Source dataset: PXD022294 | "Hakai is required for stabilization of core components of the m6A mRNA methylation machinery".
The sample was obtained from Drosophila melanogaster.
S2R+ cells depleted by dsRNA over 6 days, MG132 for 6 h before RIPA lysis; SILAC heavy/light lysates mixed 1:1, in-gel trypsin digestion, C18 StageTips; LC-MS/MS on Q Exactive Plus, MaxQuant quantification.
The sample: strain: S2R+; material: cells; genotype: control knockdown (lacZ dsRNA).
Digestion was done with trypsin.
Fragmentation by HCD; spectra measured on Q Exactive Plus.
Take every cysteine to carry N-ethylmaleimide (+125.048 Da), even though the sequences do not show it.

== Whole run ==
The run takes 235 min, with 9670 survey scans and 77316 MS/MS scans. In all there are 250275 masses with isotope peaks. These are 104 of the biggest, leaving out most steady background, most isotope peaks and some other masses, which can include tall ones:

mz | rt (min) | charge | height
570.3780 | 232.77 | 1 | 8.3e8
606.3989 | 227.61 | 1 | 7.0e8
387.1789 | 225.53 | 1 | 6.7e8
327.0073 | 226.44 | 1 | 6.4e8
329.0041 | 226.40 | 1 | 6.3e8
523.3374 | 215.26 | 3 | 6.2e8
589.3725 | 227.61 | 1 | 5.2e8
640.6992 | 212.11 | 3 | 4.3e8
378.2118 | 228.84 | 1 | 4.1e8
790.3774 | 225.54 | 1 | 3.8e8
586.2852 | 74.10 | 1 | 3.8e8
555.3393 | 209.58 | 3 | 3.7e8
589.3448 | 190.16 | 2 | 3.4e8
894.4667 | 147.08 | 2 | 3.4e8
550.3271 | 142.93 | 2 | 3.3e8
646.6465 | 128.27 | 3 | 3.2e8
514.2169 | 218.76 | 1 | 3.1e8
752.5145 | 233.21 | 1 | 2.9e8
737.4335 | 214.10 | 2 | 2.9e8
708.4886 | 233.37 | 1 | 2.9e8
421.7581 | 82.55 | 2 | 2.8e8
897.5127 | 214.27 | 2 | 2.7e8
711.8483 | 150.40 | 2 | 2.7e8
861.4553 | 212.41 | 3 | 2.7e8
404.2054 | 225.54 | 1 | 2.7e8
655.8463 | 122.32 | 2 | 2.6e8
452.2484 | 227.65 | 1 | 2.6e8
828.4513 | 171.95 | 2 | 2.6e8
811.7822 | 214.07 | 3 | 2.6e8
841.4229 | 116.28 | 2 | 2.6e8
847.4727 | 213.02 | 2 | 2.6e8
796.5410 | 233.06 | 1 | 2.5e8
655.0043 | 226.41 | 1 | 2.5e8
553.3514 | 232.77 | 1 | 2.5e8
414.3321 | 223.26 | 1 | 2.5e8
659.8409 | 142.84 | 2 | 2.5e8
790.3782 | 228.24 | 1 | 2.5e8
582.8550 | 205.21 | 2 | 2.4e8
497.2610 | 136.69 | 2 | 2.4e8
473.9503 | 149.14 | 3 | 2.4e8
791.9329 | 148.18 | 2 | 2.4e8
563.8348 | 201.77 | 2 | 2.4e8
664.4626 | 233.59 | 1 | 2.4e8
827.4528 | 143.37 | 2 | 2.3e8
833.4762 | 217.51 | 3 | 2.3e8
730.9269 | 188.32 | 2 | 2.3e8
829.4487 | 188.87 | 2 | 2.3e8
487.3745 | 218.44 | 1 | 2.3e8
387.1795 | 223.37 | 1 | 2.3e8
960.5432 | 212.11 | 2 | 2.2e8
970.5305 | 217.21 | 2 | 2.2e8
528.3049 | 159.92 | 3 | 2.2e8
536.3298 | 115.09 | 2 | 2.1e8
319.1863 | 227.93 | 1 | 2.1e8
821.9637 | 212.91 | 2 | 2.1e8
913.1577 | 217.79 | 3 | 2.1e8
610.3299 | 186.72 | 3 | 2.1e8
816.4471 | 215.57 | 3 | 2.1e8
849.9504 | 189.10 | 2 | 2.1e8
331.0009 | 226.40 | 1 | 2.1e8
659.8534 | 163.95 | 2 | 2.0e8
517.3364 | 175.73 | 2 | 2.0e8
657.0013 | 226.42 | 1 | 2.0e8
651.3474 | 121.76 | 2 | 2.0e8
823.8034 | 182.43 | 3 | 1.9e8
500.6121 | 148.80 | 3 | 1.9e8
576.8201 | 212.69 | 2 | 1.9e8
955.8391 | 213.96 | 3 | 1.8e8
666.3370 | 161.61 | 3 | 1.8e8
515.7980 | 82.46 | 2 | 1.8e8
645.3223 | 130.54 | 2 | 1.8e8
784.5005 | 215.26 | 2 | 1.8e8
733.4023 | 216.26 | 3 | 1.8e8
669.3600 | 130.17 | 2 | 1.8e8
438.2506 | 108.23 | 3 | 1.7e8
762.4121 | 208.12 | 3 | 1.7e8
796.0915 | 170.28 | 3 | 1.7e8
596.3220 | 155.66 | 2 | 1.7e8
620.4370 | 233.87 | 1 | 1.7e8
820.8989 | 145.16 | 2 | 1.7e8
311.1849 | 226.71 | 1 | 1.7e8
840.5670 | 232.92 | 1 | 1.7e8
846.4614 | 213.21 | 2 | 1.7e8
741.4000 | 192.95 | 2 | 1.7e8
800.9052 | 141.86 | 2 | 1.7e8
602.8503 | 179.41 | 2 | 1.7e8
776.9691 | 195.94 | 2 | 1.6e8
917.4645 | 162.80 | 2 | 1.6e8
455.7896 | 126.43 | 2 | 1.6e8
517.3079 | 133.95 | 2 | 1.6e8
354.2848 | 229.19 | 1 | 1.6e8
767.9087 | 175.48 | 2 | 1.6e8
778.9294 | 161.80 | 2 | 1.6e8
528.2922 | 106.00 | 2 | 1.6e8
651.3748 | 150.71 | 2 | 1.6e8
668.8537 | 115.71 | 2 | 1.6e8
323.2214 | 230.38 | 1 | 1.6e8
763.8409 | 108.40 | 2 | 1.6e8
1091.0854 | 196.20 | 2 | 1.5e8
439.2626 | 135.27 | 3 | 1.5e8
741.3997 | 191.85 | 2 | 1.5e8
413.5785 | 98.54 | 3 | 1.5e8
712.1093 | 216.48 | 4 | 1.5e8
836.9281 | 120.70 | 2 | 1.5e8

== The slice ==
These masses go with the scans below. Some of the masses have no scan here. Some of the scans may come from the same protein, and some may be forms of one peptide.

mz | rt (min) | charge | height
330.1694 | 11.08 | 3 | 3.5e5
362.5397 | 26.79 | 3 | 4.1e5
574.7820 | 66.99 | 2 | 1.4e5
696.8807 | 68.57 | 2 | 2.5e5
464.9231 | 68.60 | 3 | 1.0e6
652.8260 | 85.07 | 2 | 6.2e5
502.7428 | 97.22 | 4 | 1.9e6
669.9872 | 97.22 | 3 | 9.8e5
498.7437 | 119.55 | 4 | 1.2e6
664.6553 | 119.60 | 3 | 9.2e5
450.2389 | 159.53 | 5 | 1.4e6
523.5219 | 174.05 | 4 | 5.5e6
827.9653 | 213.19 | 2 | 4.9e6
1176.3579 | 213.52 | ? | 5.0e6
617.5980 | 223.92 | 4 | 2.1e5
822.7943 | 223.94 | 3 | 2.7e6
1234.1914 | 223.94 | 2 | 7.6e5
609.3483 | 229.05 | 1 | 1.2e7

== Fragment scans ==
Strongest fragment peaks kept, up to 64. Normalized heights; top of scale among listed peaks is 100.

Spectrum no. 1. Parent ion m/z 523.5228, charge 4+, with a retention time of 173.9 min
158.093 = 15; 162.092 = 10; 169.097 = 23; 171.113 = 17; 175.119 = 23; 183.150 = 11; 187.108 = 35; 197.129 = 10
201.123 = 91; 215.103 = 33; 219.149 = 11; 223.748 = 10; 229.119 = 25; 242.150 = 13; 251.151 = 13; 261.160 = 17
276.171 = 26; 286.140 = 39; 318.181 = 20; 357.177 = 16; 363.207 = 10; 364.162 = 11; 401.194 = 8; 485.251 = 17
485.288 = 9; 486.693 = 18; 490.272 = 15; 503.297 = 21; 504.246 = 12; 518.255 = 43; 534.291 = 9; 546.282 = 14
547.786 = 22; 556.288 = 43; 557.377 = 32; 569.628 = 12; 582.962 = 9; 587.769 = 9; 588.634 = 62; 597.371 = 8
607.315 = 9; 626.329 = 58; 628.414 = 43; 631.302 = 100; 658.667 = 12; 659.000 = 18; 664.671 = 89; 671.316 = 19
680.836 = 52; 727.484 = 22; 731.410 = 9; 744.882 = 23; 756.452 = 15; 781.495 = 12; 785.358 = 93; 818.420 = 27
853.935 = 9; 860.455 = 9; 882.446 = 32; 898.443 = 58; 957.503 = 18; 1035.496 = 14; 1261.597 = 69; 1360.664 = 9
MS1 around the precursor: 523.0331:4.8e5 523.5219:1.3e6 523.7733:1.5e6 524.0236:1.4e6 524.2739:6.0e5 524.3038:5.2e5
What it could be:
* VDLGAFKVPEHLNDAYFR (confidence 99%)
Protein: Large ribosomal subunit protein eL6 (RpL6, Q9V9W3)
Fragment matches:
158.093 = 15 (y1-17); 162.092 = 10 (unknown); 169.097 = 23 (unknown); 171.113 = 17 (internal LG); 175.119 = 23 (y1); 183.150 = 11 (unknown); 187.108 = 35 (a2); 197.129 = 10 (internal VP)
201.123 = 91 (internal DL-28); 215.103 = 33 (b2); 219.149 = 11 (unknown); 223.748 = 10 (unknown); 229.119 = 25 (internal DL); 242.150 = 13 (internal LGA); 251.151 = 13 (internal HL); 261.160 = 17 (unknown)
276.171 = 26 (internal FK); 286.140 = 39 (internal DLG); 318.181 = 20 (unknown); 357.177 = 16 (internal DLGA); 363.207 = 10 (unknown); 364.162 = 11 (internal PEH); 401.194 = 8 (unknown); 485.251 = 17 (y3)
485.288 = 9 (unknown); 486.693 = 18 (unknown); 490.272 = 15 (unknown); 503.297 = 21 (unknown); 504.246 = 12 (unknown); 518.255 = 43 (y8(2+)); 534.291 = 9 (unknown); 546.282 = 14 (unknown)
547.786 = 22 (unknown); 556.288 = 43 (y4); 557.377 = 32 (unknown); 569.628 = 12 (y14(3+)); 582.962 = 9 (unknown); 587.769 = 9 (unknown); 588.634 = 62 (y15(3+)); 597.371 = 8 (unknown)
607.315 = 9 (unknown); 626.329 = 58 (y16(3+)); 628.414 = 43 (unknown); 631.302 = 100 (y10(2+)); 658.667 = 12 (unknown); 659.000 = 18 (unknown); 664.671 = 89 (y17(3+)); 671.316 = 19 (y5)
680.836 = 52 (y11(2+)); 727.484 = 22 (unknown); 731.410 = 9 (b7); 744.882 = 23 (y12(2+)); 756.452 = 15 (unknown); 781.495 = 12 (unknown); 785.358 = 93 (y6); 818.420 = 27 (y13(2+))
853.935 = 9 (y14(2+)); 860.455 = 9 (unknown); 882.446 = 32 (y15(2+)); 898.443 = 58 (y7); 957.503 = 18 (unknown); 1035.496 = 14 (y8); 1261.597 = 69 (y10); 1360.664 = 9 (y11)

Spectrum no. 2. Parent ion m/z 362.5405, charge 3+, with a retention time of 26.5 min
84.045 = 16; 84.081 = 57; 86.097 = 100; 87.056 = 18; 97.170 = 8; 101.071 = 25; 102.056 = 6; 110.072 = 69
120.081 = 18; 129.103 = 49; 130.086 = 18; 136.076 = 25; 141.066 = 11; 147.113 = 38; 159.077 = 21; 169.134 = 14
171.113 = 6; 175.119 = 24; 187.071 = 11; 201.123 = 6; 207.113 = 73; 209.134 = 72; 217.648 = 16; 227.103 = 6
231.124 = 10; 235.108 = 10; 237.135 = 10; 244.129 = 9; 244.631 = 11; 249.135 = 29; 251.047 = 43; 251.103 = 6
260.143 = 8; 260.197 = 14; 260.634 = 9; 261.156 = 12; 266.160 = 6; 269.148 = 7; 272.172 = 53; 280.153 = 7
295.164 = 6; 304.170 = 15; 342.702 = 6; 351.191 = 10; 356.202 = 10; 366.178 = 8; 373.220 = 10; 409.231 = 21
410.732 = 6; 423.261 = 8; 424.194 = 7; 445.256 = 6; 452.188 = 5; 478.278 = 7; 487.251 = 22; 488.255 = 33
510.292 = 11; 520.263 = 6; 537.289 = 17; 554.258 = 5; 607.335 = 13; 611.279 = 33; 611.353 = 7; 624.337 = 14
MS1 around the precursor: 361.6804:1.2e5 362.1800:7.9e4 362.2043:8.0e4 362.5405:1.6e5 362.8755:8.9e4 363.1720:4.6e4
What it could be:
* KHPVNSYLK (confidence 99%)
Protein: Large ribosomal subunit protein eL6 (RpL6, Q9V9W3)
Fragment matches:
84.045 = 16 (unknown); 84.081 = 57 (K-17 immonium); 86.097 = 100 (L/I immonium); 87.056 = 18 (N immonium); 97.170 = 8 (unknown); 101.071 = 25 (unknown); 102.056 = 6 (unknown); 110.072 = 69 (H immonium)
120.081 = 18 (unknown); 129.103 = 49 (y1-18); 130.086 = 18 (y1-17); 136.076 = 25 (Y immonium); 141.066 = 11 (unknown); 147.113 = 38 (y1); 159.077 = 21 (unknown); 169.134 = 14 (unknown)
171.113 = 6 (unknown); 175.119 = 24 (unknown); 187.071 = 11 (unknown); 201.123 = 6 (unknown); 207.113 = 73 (unknown); 209.134 = 72 (unknown); 217.648 = 16 (unknown); 227.103 = 6 (unknown)
231.124 = 10 (unknown); 235.108 = 10 (unknown); 237.135 = 10 (unknown); 244.129 = 9 (unknown); 244.631 = 11 (unknown); 249.135 = 29 (b2-17); 251.047 = 43 (unknown); 251.103 = 6 (unknown)
260.143 = 8 (unknown); 260.197 = 14 (y2); 260.634 = 9 (unknown); 261.156 = 12 (unknown); 266.160 = 6 (b2); 269.148 = 7 (unknown); 272.172 = 53 (unknown); 280.153 = 7 (b5-17(2+))
295.164 = 6 (unknown); 304.170 = 15 (unknown); 342.702 = 6 (unknown); 351.191 = 10 (unknown); 356.202 = 10 (unknown); 366.178 = 8 (unknown); 373.220 = 10 (unknown); 409.231 = 21 (unknown)
410.732 = 6 (y7(2+)); 423.261 = 8 (y3); 424.194 = 7 (unknown); 445.256 = 6 (b4-17); 452.188 = 5 (unknown); 478.278 = 7 (unknown); 487.251 = 22 (unknown); 488.255 = 33 (unknown)
510.292 = 11 (y4); 520.263 = 6 (unknown); 537.289 = 17 (unknown); 554.258 = 5 (unknown); 607.335 = 13 (unknown); 611.279 = 33 (unknown); 611.353 = 7 (unknown); 624.337 = 14 (y5)

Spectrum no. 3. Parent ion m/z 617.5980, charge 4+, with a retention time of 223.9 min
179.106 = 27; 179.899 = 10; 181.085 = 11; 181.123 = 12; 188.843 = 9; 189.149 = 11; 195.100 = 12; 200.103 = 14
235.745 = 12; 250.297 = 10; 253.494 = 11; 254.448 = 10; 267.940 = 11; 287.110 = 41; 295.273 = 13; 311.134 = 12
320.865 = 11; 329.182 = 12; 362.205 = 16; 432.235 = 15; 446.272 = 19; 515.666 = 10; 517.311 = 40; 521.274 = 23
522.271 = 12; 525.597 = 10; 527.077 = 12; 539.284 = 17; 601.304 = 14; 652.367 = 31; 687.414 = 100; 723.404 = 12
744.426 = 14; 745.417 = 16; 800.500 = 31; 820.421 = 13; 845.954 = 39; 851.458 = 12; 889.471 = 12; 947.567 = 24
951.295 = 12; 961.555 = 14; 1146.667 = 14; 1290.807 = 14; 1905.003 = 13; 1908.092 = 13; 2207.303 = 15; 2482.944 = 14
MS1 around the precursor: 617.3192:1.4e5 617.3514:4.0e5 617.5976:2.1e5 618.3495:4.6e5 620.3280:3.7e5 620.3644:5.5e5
What it could be:
* EQAPLIAQAGDLIAQFLGLATGLR via the M+1 peak (confidence 90%)
Protein: Aladin (Aladin, Q9W351)
Fragment matches:
179.106 = 27 (unknown); 179.899 = 10 (unknown); 181.085 = 11 (unknown); 181.123 = 12 (unknown); 188.843 = 9 (unknown); 189.149 = 11 (unknown); 195.100 = 12 (unknown); 200.103 = 14 (internal QA)
235.745 = 12 (unknown); 250.297 = 10 (unknown); 253.494 = 11 (unknown); 254.448 = 10 (unknown); 267.940 = 11 (unknown); 287.110 = 41 (unknown); 295.273 = 13 (unknown); 311.134 = 12 (b3-18)
320.865 = 11 (unknown); 329.182 = 12 (unknown); 362.205 = 16 (unknown); 432.235 = 15 (unknown); 446.272 = 19 (y4); 515.666 = 10 (unknown); 517.311 = 40 (y5); 521.274 = 23 (b5-18)
522.271 = 12 (unknown); 525.597 = 10 (unknown); 527.077 = 12 (unknown); 539.284 = 17 (b5); 601.304 = 14 (unknown); 652.367 = 31 (b6); 687.414 = 100 (y7); 723.404 = 12 (b7)
744.426 = 14 (y14(2+)); 745.417 = 16 (unknown); 800.500 = 31 (y8); 820.421 = 13 (unknown); 845.954 = 39 (unknown); 851.458 = 12 (b8); 889.471 = 12 (unknown); 947.567 = 24 (y9)
951.295 = 12 (unknown); 961.555 = 14 (unknown); 1146.667 = 14 (y11); 1290.807 = 14 (unknown); 1905.003 = 13 (unknown); 1908.092 = 13 (unknown); 2207.303 = 15 (unknown); 2482.944 = 14 (unknown)

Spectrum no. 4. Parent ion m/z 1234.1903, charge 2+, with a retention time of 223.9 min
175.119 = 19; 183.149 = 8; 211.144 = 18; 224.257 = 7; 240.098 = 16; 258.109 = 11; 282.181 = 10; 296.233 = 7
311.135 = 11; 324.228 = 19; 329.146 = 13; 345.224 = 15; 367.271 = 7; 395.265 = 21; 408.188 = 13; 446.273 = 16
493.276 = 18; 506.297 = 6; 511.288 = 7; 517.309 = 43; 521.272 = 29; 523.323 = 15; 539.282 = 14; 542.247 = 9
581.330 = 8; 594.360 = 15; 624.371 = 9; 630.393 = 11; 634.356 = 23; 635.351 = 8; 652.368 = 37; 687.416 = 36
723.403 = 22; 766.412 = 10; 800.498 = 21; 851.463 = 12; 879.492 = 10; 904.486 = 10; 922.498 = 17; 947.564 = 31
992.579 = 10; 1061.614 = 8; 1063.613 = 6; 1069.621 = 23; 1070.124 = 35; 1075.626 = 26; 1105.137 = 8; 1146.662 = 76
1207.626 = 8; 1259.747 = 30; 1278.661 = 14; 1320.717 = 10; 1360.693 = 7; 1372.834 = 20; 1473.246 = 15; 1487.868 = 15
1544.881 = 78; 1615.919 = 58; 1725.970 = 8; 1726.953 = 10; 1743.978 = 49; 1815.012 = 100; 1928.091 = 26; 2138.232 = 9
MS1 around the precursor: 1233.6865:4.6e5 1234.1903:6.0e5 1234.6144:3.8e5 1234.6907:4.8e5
What it could be:
* EQAPLIAQAGDLIAQFLGLATGLR via the M+1 peak (confidence 99%)
Protein: Aladin (Aladin, Q9W351)
Fragment matches:
175.119 = 19 (y1); 183.149 = 8 (internal PL-28); 211.144 = 18 (internal PL); 224.257 = 7 (unknown); 240.098 = 16 (b2-18); 258.109 = 11 (b2); 282.181 = 10 (internal APL); 296.233 = 7 (unknown)
311.135 = 11 (b3-18); 324.228 = 19 (internal PLI); 329.146 = 13 (b3); 345.224 = 15 (y3); 367.271 = 7 (unknown); 395.265 = 21 (internal APLI); 408.188 = 13 (b4-18); 446.273 = 16 (y4)
493.276 = 18 (unknown); 506.297 = 6 (unknown); 511.288 = 7 (a5); 517.309 = 43 (y5); 521.272 = 29 (b5-18); 523.323 = 15 (internal PLIAQ); 539.282 = 14 (b5); 542.247 = 9 (unknown)
581.330 = 8 (unknown); 594.360 = 15 (internal PLIAQA); 624.371 = 9 (a6); 630.393 = 11 (y6); 634.356 = 23 (b6-18); 635.351 = 8 (unknown); 652.368 = 37 (b6); 687.416 = 36 (y7)
723.403 = 22 (b7); 766.412 = 10 (unknown); 800.498 = 21 (y8); 851.463 = 12 (b8); 879.492 = 10 (unknown); 904.486 = 10 (b9-18); 922.498 = 17 (b9); 947.564 = 31 (y9)
992.579 = 10 (unknown); 1061.614 = 8 (unknown); 1063.613 = 6 (unknown); 1069.621 = 23 (y21(2+)); 1070.124 = 35 (y21(2+) iso1); 1075.626 = 26 (y10); 1105.137 = 8 (y22(2+)); 1146.662 = 76 (y11)
1207.626 = 8 (b12); 1259.747 = 30 (y12); 1278.661 = 14 (unknown); 1320.717 = 10 (b13); 1360.693 = 7 (unknown); 1372.834 = 20 (y13); 1473.246 = 15 (unknown); 1487.868 = 15 (y14)
1544.881 = 78 (y15); 1615.919 = 58 (y16); 1725.970 = 8 (y17-18); 1726.953 = 10 (y17-17); 1743.978 = 49 (y17); 1815.012 = 100 (y18); 1928.091 = 26 (y19); 2138.232 = 9 (y21)

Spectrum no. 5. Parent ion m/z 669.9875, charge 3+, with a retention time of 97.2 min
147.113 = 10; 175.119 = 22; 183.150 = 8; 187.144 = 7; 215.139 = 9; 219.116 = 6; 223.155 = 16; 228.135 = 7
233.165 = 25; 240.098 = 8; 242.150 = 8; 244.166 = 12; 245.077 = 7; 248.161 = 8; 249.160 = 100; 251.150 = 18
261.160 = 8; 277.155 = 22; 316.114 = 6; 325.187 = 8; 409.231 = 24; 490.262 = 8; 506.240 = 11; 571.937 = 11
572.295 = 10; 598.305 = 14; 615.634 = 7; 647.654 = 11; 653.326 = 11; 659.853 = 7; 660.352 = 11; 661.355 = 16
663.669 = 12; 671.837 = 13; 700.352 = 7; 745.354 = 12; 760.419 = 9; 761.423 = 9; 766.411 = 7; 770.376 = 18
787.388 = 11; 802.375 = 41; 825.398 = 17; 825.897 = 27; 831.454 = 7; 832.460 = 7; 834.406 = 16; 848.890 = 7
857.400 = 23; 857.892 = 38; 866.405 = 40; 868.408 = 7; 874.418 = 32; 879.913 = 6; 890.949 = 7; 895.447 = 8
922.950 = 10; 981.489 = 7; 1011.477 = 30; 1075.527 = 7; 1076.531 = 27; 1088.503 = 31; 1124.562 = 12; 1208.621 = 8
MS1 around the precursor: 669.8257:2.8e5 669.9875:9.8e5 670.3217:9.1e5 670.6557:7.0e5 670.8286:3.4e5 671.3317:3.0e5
What it could be:
* YLQNM(ox)FALHSSQYPHR (confidence 99%)
Protein: Large ribosomal subunit protein eL6 (RpL6, Q9V9W3)
Fragment matches:
147.113 = 10 (unknown); 175.119 = 22 (y1); 183.150 = 8 (unknown); 187.144 = 7 (unknown); 215.139 = 9 (unknown); 219.116 = 6 (unknown); 223.155 = 16 (internal LH-28); 228.135 = 7 (unknown)
233.165 = 25 (unknown); 240.098 = 8 (unknown); 242.150 = 8 (internal LQ); 244.166 = 12 (unknown); 245.077 = 7 (unknown); 248.161 = 8 (unknown); 249.160 = 100 (a2); 251.150 = 18 (internal LH)
261.160 = 8 (unknown); 277.155 = 22 (b2); 316.114 = 6 (unknown); 325.187 = 8 (unknown); 409.231 = 24 (y3); 490.262 = 8 (unknown); 506.240 = 11 (y8(2+)); 571.937 = 11 (unknown)
572.295 = 10 (y4); 598.305 = 14 (y10(2+)); 615.634 = 7 (y15(3+)); 647.654 = 11 (unknown); 653.326 = 11 (unknown); 659.853 = 7 (unknown); 660.352 = 11 (unknown); 661.355 = 16 (unknown)
663.669 = 12 (unknown); 671.837 = 13 (y11(2+)); 700.352 = 7 (y5); 745.354 = 12 (y12(2+)); 760.419 = 9 (unknown); 761.423 = 9 (unknown); 766.411 = 7 (unknown); 770.376 = 18 (y13-64(2+))
787.388 = 11 (y6); 802.375 = 41 (y13(2+)); 825.398 = 17 (unknown); 825.897 = 27 (unknown); 831.454 = 7 (unknown); 832.460 = 7 (unknown); 834.406 = 16 (y14-64(2+)); 848.890 = 7 (b14(2+))
857.400 = 23 (unknown); 857.892 = 38 (y14-17(2+)); 866.405 = 40 (y14(2+)); 868.408 = 7 (unknown); 874.418 = 32 (y7); 879.913 = 6 (unknown); 890.949 = 7 (y15-64(2+)); 895.447 = 8 (unknown)
922.950 = 10 (y15(2+)); 981.489 = 7 (unknown); 1011.477 = 30 (y8); 1075.527 = 7 (unknown); 1076.531 = 27 (unknown); 1088.503 = 31 (unknown); 1124.562 = 12 (y9); 1208.621 = 8 (unknown)

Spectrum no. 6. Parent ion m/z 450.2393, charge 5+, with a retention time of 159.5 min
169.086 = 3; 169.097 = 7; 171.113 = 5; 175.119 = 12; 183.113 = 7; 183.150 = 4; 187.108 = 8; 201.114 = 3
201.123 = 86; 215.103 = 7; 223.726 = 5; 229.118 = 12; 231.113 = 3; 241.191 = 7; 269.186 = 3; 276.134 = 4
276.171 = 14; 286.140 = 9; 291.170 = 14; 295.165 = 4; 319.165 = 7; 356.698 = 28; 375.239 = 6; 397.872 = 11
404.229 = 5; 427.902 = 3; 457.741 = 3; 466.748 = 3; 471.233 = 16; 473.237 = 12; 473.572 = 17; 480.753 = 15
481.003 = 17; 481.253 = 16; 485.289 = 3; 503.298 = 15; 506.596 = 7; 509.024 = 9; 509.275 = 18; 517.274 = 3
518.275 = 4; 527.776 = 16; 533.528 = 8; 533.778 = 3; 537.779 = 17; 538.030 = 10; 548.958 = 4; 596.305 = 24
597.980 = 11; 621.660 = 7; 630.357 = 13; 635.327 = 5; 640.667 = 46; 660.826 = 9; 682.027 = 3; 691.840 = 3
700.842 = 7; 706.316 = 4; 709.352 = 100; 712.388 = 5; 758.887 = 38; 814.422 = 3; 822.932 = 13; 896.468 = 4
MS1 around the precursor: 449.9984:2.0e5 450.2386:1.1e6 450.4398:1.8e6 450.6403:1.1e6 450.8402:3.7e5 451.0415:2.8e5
Compared with scan 1, the neutral mass is about 156.10 Da heavier. The peaks in common include scan 1's b2 and y1. Moved by the same mass, divided by the ion's charge: scan 1's y4 to 712.388 (y5 here), y8(2+) to 596.305 (y9(2+) here), y10(2+) to 709.352 (y11(2+) here), y11(2+) to 758.887 (y12(2+) here), y12(2+) to 822.932 (y13(2+) here).
What it could be:
* VDLGAFKVPEHLNDAYFRR (confidence 99%)
Protein: Large ribosomal subunit protein eL6 (RpL6, Q9V9W3)
Fragment matches:
169.086 = 3 (unknown); 169.097 = 7 (unknown); 171.113 = 5 (internal LG); 175.119 = 12 (y1); 183.113 = 7 (unknown); 183.150 = 4 (unknown); 187.108 = 8 (a2); 201.114 = 3 (unknown)
201.123 = 86 (internal DL-28); 215.103 = 7 (b2); 223.726 = 5 (unknown); 229.118 = 12 (internal DL); 231.113 = 3 (unknown); 241.191 = 7 (unknown); 269.186 = 3 (unknown); 276.134 = 4 (internal GAF)
276.171 = 14 (internal FK); 286.140 = 9 (internal DLG); 291.170 = 14 (unknown); 295.165 = 4 (unknown); 319.165 = 7 (unknown); 356.698 = 28 (y5(2+)); 375.239 = 6 (internal FKV); 397.872 = 11 (y9(3+))
404.229 = 5 (internal GAFK); 427.902 = 3 (unknown); 457.741 = 3 (unknown); 466.748 = 3 (unknown); 471.233 = 16 (y7(2+)); 473.237 = 12 (y11(3+)); 473.572 = 17 (y11(3+) iso1); 480.753 = 15 (unknown)
481.003 = 17 (unknown); 481.253 = 16 (unknown); 485.289 = 3 (unknown); 503.298 = 15 (unknown); 506.596 = 7 (unknown); 509.024 = 9 (unknown); 509.275 = 18 (unknown); 517.274 = 3 (unknown)
518.275 = 4 (unknown); 527.776 = 16 (y8(2+)); 533.528 = 8 (unknown); 533.778 = 3 (unknown); 537.779 = 17 (unknown); 538.030 = 10 (unknown); 548.958 = 4 (y13(3+)); 596.305 = 24 (y9(2+))
597.980 = 11 (y14(3+)); 621.660 = 7 (y15(3+)); 630.357 = 13 (unknown); 635.327 = 5 (unknown); 640.667 = 46 (y16(3+)); 660.826 = 9 (y10(2+)); 682.027 = 3 (unknown); 691.840 = 3 (unknown)
700.842 = 7 (y11-17(2+)); 706.316 = 4 (internal PEHLND); 709.352 = 100 (y11(2+)); 712.388 = 5 (y5); 758.887 = 38 (y12(2+)); 814.422 = 3 (y13-17(2+)); 822.932 = 13 (y13(2+)); 896.468 = 4 (y14(2+))

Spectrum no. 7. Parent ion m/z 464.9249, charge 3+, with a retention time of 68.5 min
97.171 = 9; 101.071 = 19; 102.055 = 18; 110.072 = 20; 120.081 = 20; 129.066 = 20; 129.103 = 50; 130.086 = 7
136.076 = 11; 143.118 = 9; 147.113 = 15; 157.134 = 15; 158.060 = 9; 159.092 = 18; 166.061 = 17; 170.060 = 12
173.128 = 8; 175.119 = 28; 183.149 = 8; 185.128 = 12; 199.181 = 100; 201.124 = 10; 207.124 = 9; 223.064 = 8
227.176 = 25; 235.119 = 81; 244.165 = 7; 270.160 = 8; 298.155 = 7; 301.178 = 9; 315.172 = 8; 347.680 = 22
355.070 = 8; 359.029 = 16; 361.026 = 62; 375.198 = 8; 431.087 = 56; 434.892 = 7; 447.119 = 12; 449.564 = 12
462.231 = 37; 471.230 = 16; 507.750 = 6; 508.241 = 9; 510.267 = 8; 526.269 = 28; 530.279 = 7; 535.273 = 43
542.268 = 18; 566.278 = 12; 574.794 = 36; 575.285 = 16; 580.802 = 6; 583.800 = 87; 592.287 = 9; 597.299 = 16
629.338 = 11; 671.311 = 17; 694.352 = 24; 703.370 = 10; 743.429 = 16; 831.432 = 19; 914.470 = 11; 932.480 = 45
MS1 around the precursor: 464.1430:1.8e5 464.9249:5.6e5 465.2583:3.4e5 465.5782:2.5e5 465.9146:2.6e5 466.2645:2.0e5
What it could be:
* ILPHTQQLSAER (confidence 99%)
Protein: Aladin (Aladin, Q9W351)
Fragment matches:
97.171 = 9 (unknown); 101.071 = 19 (Q immonium); 102.055 = 18 (E immonium); 110.072 = 20 (H immonium); 120.081 = 20 (unknown); 129.066 = 20 (unknown); 129.103 = 50 (unknown); 130.086 = 7 (unknown)
136.076 = 11 (unknown); 143.118 = 9 (unknown); 147.113 = 15 (unknown); 157.134 = 15 (unknown); 158.060 = 9 (unknown); 159.092 = 18 (unknown); 166.061 = 17 (unknown); 170.060 = 12 (unknown)
173.128 = 8 (unknown); 175.119 = 28 (y1); 183.149 = 8 (unknown); 185.128 = 12 (unknown); 199.181 = 100 (a2); 201.124 = 10 (unknown); 207.124 = 9 (unknown); 223.064 = 8 (unknown)
227.176 = 25 (b2); 235.119 = 81 (unknown); 244.165 = 7 (unknown); 270.160 = 8 (unknown); 298.155 = 7 (unknown); 301.178 = 9 (unknown); 315.172 = 8 (unknown); 347.680 = 22 (unknown)
355.070 = 8 (unknown); 359.029 = 16 (unknown); 361.026 = 62 (unknown); 375.198 = 8 (y3); 431.087 = 56 (unknown); 434.892 = 7 (unknown); 447.119 = 12 (unknown); 449.564 = 12 (unknown)
462.231 = 37 (y4); 471.230 = 16 (unknown); 507.750 = 6 (unknown); 508.241 = 9 (unknown); 510.267 = 8 (unknown); 526.269 = 28 (y9-18(2+)); 530.279 = 7 (unknown); 535.273 = 43 (y9(2+))
542.268 = 18 (unknown); 566.278 = 12 (unknown); 574.794 = 36 (y10-18(2+)); 575.285 = 16 (y10-17(2+)); 580.802 = 6 (unknown); 583.800 = 87 (y10(2+)); 592.287 = 9 (internal PHTQQ); 597.299 = 16 (unknown)
629.338 = 11 (unknown); 671.311 = 17 (unknown); 694.352 = 24 (unknown); 703.370 = 10 (y6); 743.429 = 16 (unknown); 831.432 = 19 (y7); 914.470 = 11 (y8-18); 932.480 = 45 (y8)

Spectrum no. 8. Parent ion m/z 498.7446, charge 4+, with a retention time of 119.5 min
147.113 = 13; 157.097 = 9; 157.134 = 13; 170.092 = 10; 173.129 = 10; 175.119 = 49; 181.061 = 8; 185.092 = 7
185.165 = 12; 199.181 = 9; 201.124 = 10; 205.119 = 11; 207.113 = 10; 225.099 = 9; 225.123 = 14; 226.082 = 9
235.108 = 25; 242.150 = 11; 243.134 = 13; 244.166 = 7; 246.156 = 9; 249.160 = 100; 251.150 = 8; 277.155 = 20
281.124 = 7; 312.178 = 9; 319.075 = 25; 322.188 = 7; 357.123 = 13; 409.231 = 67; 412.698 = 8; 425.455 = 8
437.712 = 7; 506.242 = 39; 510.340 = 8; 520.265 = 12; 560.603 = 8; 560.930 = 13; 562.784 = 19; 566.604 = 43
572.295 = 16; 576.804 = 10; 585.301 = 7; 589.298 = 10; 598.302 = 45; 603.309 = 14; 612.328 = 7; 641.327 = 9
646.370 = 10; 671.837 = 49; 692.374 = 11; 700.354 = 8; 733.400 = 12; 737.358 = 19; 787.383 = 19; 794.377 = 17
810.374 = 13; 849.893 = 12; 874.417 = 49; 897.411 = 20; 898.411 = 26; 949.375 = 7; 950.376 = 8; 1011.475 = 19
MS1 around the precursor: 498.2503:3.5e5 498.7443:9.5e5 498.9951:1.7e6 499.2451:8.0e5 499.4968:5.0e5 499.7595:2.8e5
Against scan 5, this peptide measures about 15.99 Da lighter. Shared peaks include scan 5's y4, y5, y6, y7, y8, y8(2+), y10(2+) and y11(2+). Moved by the same mass, divided by the ion's charge: that scan's y12(2+) to 737.358, y13(2+) to 794.377.
What it could be:
* YLQNMFALHSSQYPHR (confidence 99%)
Protein: Large ribosomal subunit protein eL6 (RpL6, Q9V9W3)
Fragment matches:
147.113 = 13 (unknown); 157.097 = 9 (unknown); 157.134 = 13 (unknown); 170.092 = 10 (unknown); 173.129 = 10 (unknown); 175.119 = 49 (y1); 181.061 = 8 (unknown); 185.092 = 7 (unknown)
185.165 = 12 (unknown); 199.181 = 9 (unknown); 201.124 = 10 (unknown); 205.119 = 11 (y3(2+)); 207.113 = 10 (unknown); 225.099 = 9 (internal HS); 225.123 = 14 (unknown); 226.082 = 9 (unknown)
235.108 = 25 (unknown); 242.150 = 11 (internal LQ); 243.134 = 13 (unknown); 244.166 = 7 (unknown); 246.156 = 9 (unknown); 249.160 = 100 (a2); 251.150 = 8 (internal LH); 277.155 = 20 (b2)
281.124 = 7 (unknown); 312.178 = 9 (y2); 319.075 = 25 (unknown); 322.188 = 7 (internal ALH); 357.123 = 13 (unknown); 409.231 = 67 (y3); 412.698 = 8 (unknown); 425.455 = 8 (unknown)
437.712 = 7 (y7(2+)); 506.242 = 39 (y8(2+)); 510.340 = 8 (unknown); 520.265 = 12 (unknown); 560.603 = 8 (unknown); 560.930 = 13 (unknown); 562.784 = 19 (y9(2+)); 566.604 = 43 (unknown)
572.295 = 16 (y4); 576.804 = 10 (unknown); 585.301 = 7 (unknown); 589.298 = 10 (y10-18(2+)); 598.302 = 45 (y10(2+)); 603.309 = 14 (unknown); 612.328 = 7 (unknown); 641.327 = 9 (unknown)
646.370 = 10 (unknown); 671.837 = 49 (y11(2+)); 692.374 = 11 (unknown); 700.354 = 8 (y5); 733.400 = 12 (unknown); 737.358 = 19 (y12(2+)); 787.383 = 19 (y6); 794.377 = 17 (y13(2+))
810.374 = 13 (unknown); 849.893 = 12 (y14-17(2+)); 874.417 = 49 (y7); 897.411 = 20 (unknown); 898.411 = 26 (unknown); 949.375 = 7 (unknown); 950.376 = 8 (unknown); 1011.475 = 19 (y8)

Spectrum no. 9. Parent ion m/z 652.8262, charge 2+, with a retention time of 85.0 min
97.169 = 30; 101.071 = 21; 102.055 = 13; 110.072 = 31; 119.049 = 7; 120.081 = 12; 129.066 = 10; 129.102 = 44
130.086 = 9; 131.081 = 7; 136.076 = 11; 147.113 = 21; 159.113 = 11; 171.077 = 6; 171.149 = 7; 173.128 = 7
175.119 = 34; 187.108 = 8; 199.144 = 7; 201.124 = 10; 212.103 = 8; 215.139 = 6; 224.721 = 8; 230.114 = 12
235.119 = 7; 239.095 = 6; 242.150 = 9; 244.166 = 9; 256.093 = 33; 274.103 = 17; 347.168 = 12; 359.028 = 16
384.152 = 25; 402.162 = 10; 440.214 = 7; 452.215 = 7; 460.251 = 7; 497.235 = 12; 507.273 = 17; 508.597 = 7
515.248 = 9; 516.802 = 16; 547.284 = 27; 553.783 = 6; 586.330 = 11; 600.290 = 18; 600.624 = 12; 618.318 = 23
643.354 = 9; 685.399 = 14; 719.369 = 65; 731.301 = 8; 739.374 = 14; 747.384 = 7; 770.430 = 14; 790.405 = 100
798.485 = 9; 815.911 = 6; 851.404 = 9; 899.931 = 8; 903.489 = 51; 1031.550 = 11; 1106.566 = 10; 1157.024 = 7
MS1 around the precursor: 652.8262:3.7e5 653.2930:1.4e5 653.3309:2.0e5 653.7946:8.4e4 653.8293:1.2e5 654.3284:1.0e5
What it could be:
* DGTQLATASIGDR (confidence 99%)
Protein: Aladin (Aladin, Q9W351)
Fragment matches:
97.169 = 30 (unknown); 101.071 = 21 (Q immonium); 102.055 = 13 (unknown); 110.072 = 31 (unknown); 119.049 = 7 (unknown); 120.081 = 12 (unknown); 129.066 = 10 (unknown); 129.102 = 44 (unknown)
130.086 = 9 (unknown); 131.081 = 7 (unknown); 136.076 = 11 (unknown); 147.113 = 21 (unknown); 159.113 = 11 (unknown); 171.077 = 6 (unknown); 171.149 = 7 (unknown); 173.128 = 7 (internal SI-28)
175.119 = 34 (y1); 187.108 = 8 (unknown); 199.144 = 7 (unknown); 201.124 = 10 (internal SI); 212.103 = 8 (internal TQ-18); 215.139 = 6 (unknown); 224.721 = 8 (unknown); 230.114 = 12 (internal TQ)
235.119 = 7 (unknown); 239.095 = 6 (unknown); 242.150 = 9 (internal QL); 244.166 = 9 (unknown); 256.093 = 33 (b3-18); 274.103 = 17 (b3); 347.168 = 12 (y3); 359.028 = 16 (unknown)
384.152 = 25 (b4-18); 402.162 = 10 (b4); 440.214 = 7 (unknown); 452.215 = 7 (unknown); 460.251 = 7 (y4); 497.235 = 12 (b5-18); 507.273 = 17 (y10-18(2+)); 508.597 = 7 (unknown)
515.248 = 9 (b5); 516.802 = 16 (unknown); 547.284 = 27 (y5); 553.783 = 6 (unknown); 586.330 = 11 (unknown); 600.290 = 18 (unknown); 600.624 = 12 (unknown); 618.318 = 23 (y6)
643.354 = 9 (unknown); 685.399 = 14 (unknown); 719.369 = 65 (y7); 731.301 = 8 (unknown); 739.374 = 14 (unknown); 747.384 = 7 (unknown); 770.430 = 14 (unknown); 790.405 = 100 (y8)
798.485 = 9 (unknown); 815.911 = 6 (unknown); 851.404 = 9 (unknown); 899.931 = 8 (unknown); 903.489 = 51 (y9); 1031.550 = 11 (y10); 1106.566 = 10 (unknown); 1157.024 = 7 (unknown)

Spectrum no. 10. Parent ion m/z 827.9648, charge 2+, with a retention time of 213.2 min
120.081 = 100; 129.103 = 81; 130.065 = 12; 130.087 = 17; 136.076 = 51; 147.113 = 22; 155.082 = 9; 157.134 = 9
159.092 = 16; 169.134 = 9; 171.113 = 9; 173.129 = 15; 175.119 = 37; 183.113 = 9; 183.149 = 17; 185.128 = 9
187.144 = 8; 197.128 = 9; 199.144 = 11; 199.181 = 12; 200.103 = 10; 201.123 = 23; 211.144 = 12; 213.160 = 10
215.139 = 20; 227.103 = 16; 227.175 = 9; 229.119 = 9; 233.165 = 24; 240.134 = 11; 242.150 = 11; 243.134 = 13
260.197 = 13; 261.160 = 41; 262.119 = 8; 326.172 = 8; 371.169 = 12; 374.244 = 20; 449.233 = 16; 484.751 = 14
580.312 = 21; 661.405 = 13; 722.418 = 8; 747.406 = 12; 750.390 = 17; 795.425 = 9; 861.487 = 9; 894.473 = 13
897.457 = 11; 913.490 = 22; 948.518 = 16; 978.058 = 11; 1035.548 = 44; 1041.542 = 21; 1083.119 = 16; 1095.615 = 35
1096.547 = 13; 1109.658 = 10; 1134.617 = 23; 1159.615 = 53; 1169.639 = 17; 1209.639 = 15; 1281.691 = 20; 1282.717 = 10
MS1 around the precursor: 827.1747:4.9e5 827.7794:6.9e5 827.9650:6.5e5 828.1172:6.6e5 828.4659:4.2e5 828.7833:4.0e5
What it could be:
* FLLFVSSAEPILYR (confidence 99%)
Protein: Aladin (Aladin, Q9W351)
Fragment matches:
120.081 = 100 (F immonium); 129.103 = 81 (unknown); 130.065 = 12 (unknown); 130.087 = 17 (unknown); 136.076 = 51 (Y immonium); 147.113 = 22 (unknown); 155.082 = 9 (unknown); 157.134 = 9 (unknown)
159.092 = 16 (unknown); 169.134 = 9 (unknown); 171.113 = 9 (unknown); 173.129 = 15 (unknown); 175.119 = 37 (y1); 183.113 = 9 (unknown); 183.149 = 17 (unknown); 185.128 = 9 (unknown)
187.144 = 8 (unknown); 197.128 = 9 (unknown); 199.144 = 11 (unknown); 199.181 = 12 (unknown); 200.103 = 10 (unknown); 201.123 = 23 (unknown); 211.144 = 12 (unknown); 213.160 = 10 (unknown)
215.139 = 20 (unknown); 227.103 = 16 (unknown); 227.175 = 9 (unknown); 229.119 = 9 (unknown); 233.165 = 24 (a2); 240.134 = 11 (unknown); 242.150 = 11 (unknown); 243.134 = 13 (unknown)
260.197 = 13 (unknown); 261.160 = 41 (b2); 262.119 = 8 (unknown); 326.172 = 8 (unknown); 371.169 = 12 (unknown); 374.244 = 20 (b3); 449.233 = 16 (unknown); 484.751 = 14 (unknown)
580.312 = 21 (unknown); 661.405 = 13 (y5); 722.418 = 8 (unknown); 747.406 = 12 (unknown); 750.390 = 17 (unknown); 795.425 = 9 (unknown); 861.487 = 9 (y7); 894.473 = 13 (unknown)
897.457 = 11 (unknown); 913.490 = 22 (unknown); 948.518 = 16 (y8); 978.058 = 11 (unknown); 1035.548 = 44 (y9); 1041.542 = 21 (unknown); 1083.119 = 16 (unknown); 1095.615 = 35 (unknown)
1096.547 = 13 (unknown); 1109.658 = 10 (unknown); 1134.617 = 23 (y10); 1159.615 = 53 (unknown); 1169.639 = 17 (unknown); 1209.639 = 15 (unknown); 1281.691 = 20 (y11); 1282.717 = 10 (unknown)

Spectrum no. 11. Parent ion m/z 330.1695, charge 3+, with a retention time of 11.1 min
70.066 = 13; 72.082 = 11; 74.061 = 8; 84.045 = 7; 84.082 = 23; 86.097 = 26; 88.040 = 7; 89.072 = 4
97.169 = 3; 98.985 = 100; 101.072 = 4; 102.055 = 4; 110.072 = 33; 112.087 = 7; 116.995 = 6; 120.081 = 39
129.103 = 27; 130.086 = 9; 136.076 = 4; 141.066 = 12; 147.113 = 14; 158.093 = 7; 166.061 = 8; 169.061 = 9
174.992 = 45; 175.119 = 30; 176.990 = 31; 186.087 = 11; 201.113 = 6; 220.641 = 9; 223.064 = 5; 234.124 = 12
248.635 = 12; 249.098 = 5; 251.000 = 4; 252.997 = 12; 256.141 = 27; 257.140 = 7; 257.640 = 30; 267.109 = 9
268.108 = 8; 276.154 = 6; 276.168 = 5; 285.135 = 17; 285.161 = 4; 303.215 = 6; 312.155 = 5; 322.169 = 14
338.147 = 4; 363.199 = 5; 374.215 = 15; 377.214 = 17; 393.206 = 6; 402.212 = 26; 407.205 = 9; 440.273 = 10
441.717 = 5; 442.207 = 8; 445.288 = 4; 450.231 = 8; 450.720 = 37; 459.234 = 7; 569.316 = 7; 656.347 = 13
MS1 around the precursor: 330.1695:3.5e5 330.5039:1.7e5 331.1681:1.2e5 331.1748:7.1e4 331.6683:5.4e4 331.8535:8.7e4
What it could be:
* ANFSEHKR (confidence 99%)
Protein: Large ribosomal subunit protein eL6 (RpL6, Q9V9W3)
Fragment matches:
70.066 = 13 (unknown); 72.082 = 11 (unknown); 74.061 = 8 (unknown); 84.045 = 7 (E-18 immonium); 84.082 = 23 (K-17 immonium); 86.097 = 26 (unknown); 88.040 = 7 (unknown); 89.072 = 4 (unknown)
97.169 = 3 (unknown); 98.985 = 100 (unknown); 101.072 = 4 (unknown); 102.055 = 4 (E immonium); 110.072 = 33 (H immonium); 112.087 = 7 (R-17 immonium); 116.995 = 6 (unknown); 120.081 = 39 (F immonium)
129.103 = 27 (unknown); 130.086 = 9 (unknown); 136.076 = 4 (unknown); 141.066 = 12 (unknown); 147.113 = 14 (unknown); 158.093 = 7 (a2); 166.061 = 8 (unknown); 169.061 = 9 (b2-17)
174.992 = 45 (unknown); 175.119 = 30 (y1); 176.990 = 31 (unknown); 186.087 = 11 (b2); 201.113 = 6 (unknown); 220.641 = 9 (y3(2+)); 223.064 = 5 (unknown); 234.124 = 12 (unknown)
248.635 = 12 (unknown); 249.098 = 5 (unknown); 251.000 = 4 (unknown); 252.997 = 12 (unknown); 256.141 = 27 (unknown); 257.140 = 7 (unknown); 257.640 = 30 (unknown); 267.109 = 9 (unknown)
268.108 = 8 (unknown); 276.154 = 6 (y4-18(2+)); 276.168 = 5 (unknown); 285.135 = 17 (unknown); 285.161 = 4 (y4(2+)); 303.215 = 6 (y2); 312.155 = 5 (unknown); 322.169 = 14 (unknown)
338.147 = 4 (unknown); 363.199 = 5 (unknown); 374.215 = 15 (unknown); 377.214 = 17 (unknown); 393.206 = 6 (y6-18(2+)); 402.212 = 26 (y6(2+)); 407.205 = 9 (unknown); 440.273 = 10 (y3)
441.717 = 5 (unknown); 442.207 = 8 (unknown); 445.288 = 4 (unknown); 450.231 = 8 (y7-18(2+)); 450.720 = 37 (y7-17(2+)); 459.234 = 7 (y7(2+)); 569.316 = 7 (y4); 656.347 = 13 (y5)

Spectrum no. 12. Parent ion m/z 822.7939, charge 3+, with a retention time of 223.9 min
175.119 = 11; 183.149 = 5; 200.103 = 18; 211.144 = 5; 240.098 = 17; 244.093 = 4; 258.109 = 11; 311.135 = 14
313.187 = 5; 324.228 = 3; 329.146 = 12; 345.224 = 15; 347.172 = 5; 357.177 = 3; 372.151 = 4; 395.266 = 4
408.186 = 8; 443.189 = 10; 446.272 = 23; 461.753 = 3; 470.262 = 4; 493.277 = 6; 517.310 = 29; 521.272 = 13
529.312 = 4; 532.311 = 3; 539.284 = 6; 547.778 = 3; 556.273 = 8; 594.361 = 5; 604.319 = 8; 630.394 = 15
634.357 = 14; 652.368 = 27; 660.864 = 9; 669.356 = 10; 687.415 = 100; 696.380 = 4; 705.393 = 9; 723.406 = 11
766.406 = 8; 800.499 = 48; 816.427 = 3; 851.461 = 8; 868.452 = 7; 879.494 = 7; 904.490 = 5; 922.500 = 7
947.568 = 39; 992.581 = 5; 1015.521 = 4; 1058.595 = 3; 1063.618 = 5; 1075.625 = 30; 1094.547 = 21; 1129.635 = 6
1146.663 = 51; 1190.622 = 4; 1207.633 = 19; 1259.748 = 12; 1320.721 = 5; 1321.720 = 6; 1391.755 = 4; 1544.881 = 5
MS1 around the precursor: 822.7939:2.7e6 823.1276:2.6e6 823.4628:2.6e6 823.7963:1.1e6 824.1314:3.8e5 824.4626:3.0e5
What it could be:
* EQAPLIAQAGDLIAQFLGLATGLR (confidence 99%)
Protein: Aladin (Aladin, Q9W351)
Fragment matches:
175.119 = 11 (y1); 183.149 = 5 (internal PL-28); 200.103 = 18 (internal QA); 211.144 = 5 (internal PL); 240.098 = 17 (b2-18); 244.093 = 4 (internal AGD); 258.109 = 11 (b2); 311.135 = 14 (b3-18)
313.187 = 5 (internal IAQ); 324.228 = 3 (internal PLI); 329.146 = 12 (b3); 345.224 = 15 (y3); 347.172 = 5 (internal AQF); 357.177 = 3 (internal AGDL); 372.151 = 4 (internal QAGD); 395.266 = 4 (internal APLI)
408.186 = 8 (b4-18); 443.189 = 10 (unknown); 446.272 = 23 (y4); 461.753 = 3 (unknown); 470.262 = 4 (unknown); 493.277 = 6 (unknown); 517.310 = 29 (y5); 521.272 = 13 (b5-18)
529.312 = 4 (y10-18(2+)); 532.311 = 3 (unknown); 539.284 = 6 (b5); 547.778 = 3 (unknown); 556.273 = 8 (unknown); 594.361 = 5 (internal PLIAQA); 604.319 = 8 (unknown); 630.394 = 15 (y6)
634.357 = 14 (b6-18); 652.368 = 27 (b6); 660.864 = 9 (unknown); 669.356 = 10 (unknown); 687.415 = 100 (y7); 696.380 = 4 (unknown); 705.393 = 9 (b7-18); 723.406 = 11 (b7)
766.406 = 8 (unknown); 800.499 = 48 (y8); 816.427 = 3 (unknown); 851.461 = 8 (b8); 868.452 = 7 (unknown); 879.494 = 7 (unknown); 904.490 = 5 (b9-18); 922.500 = 7 (b9)
947.568 = 39 (y9); 992.581 = 5 (unknown); 1015.521 = 4 (unknown); 1058.595 = 3 (y10-17); 1063.618 = 5 (unknown); 1075.625 = 30 (y10); 1094.547 = 21 (b11); 1129.635 = 6 (y11-17)
1146.663 = 51 (y11); 1190.622 = 4 (unknown); 1207.633 = 19 (b12); 1259.748 = 12 (y12); 1320.721 = 5 (b13); 1321.720 = 6 (b13 iso1); 1391.755 = 4 (b14); 1544.881 = 5 (y15)

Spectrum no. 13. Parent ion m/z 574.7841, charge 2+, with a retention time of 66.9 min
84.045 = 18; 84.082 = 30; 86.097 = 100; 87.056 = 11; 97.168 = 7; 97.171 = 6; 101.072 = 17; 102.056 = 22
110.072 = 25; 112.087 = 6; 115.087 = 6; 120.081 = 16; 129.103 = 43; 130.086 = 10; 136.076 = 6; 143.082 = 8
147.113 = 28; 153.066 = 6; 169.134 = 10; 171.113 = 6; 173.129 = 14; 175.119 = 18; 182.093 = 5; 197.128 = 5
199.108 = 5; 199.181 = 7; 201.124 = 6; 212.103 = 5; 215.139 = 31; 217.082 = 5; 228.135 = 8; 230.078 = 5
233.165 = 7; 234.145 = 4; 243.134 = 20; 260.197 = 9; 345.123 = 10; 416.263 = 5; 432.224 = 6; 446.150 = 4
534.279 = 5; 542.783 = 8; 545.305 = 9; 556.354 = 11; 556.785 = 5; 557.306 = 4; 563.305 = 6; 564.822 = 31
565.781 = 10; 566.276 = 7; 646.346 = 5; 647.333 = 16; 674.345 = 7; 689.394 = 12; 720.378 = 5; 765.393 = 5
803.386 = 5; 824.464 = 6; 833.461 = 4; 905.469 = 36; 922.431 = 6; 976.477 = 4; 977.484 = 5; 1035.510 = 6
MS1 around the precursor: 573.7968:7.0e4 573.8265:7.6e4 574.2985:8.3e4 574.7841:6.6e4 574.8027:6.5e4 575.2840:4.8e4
What it could be: no confident match

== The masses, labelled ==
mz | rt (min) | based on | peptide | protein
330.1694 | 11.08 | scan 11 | ANFSEHKR | RpL6
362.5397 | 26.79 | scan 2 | KHPVNSYLK | RpL6
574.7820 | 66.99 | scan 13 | no label | -
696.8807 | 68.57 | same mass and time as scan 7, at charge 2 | ILPHTQQLSAER | Aladin
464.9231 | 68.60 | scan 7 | ILPHTQQLSAER | Aladin
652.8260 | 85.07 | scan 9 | DGTQLATASIGDR | Aladin
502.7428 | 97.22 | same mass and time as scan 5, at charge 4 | YLQNM(ox)FALHSSQYPHR | RpL6
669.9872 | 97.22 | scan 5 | YLQNM(ox)FALHSSQYPHR | RpL6
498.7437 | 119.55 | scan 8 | YLQNMFALHSSQYPHR | RpL6
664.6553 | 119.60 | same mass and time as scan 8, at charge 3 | YLQNMFALHSSQYPHR | RpL6
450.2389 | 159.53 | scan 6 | VDLGAFKVPEHLNDAYFRR | RpL6
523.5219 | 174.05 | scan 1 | VDLGAFKVPEHLNDAYFR | RpL6
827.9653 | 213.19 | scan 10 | FLLFVSSAEPILYR | Aladin
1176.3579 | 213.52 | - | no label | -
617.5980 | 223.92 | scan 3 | EQAPLIAQAGDLIAQFLGLATGLR via the M+1 peak | Aladin
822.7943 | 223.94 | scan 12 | EQAPLIAQAGDLIAQFLGLATGLR | Aladin
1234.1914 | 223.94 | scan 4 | EQAPLIAQAGDLIAQFLGLATGLR via the M+1 peak | Aladin
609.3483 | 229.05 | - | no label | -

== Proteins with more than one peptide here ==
- Scans 1, 2, 5, 6, 8 and 11: 5 peptides of Large ribosomal subunit protein eL6 (RpL6, Q9V9W3). These scans cover residues 19-27, 101-108, 171-189 and 244-259 of its 262 residues.
- Scans 3, 4, 7, 9, 10 and 12: 4 peptides of Aladin (Aladin, Q9W351). These scans cover residues 90-125, 242-254 and 330-343 of its 466 residues.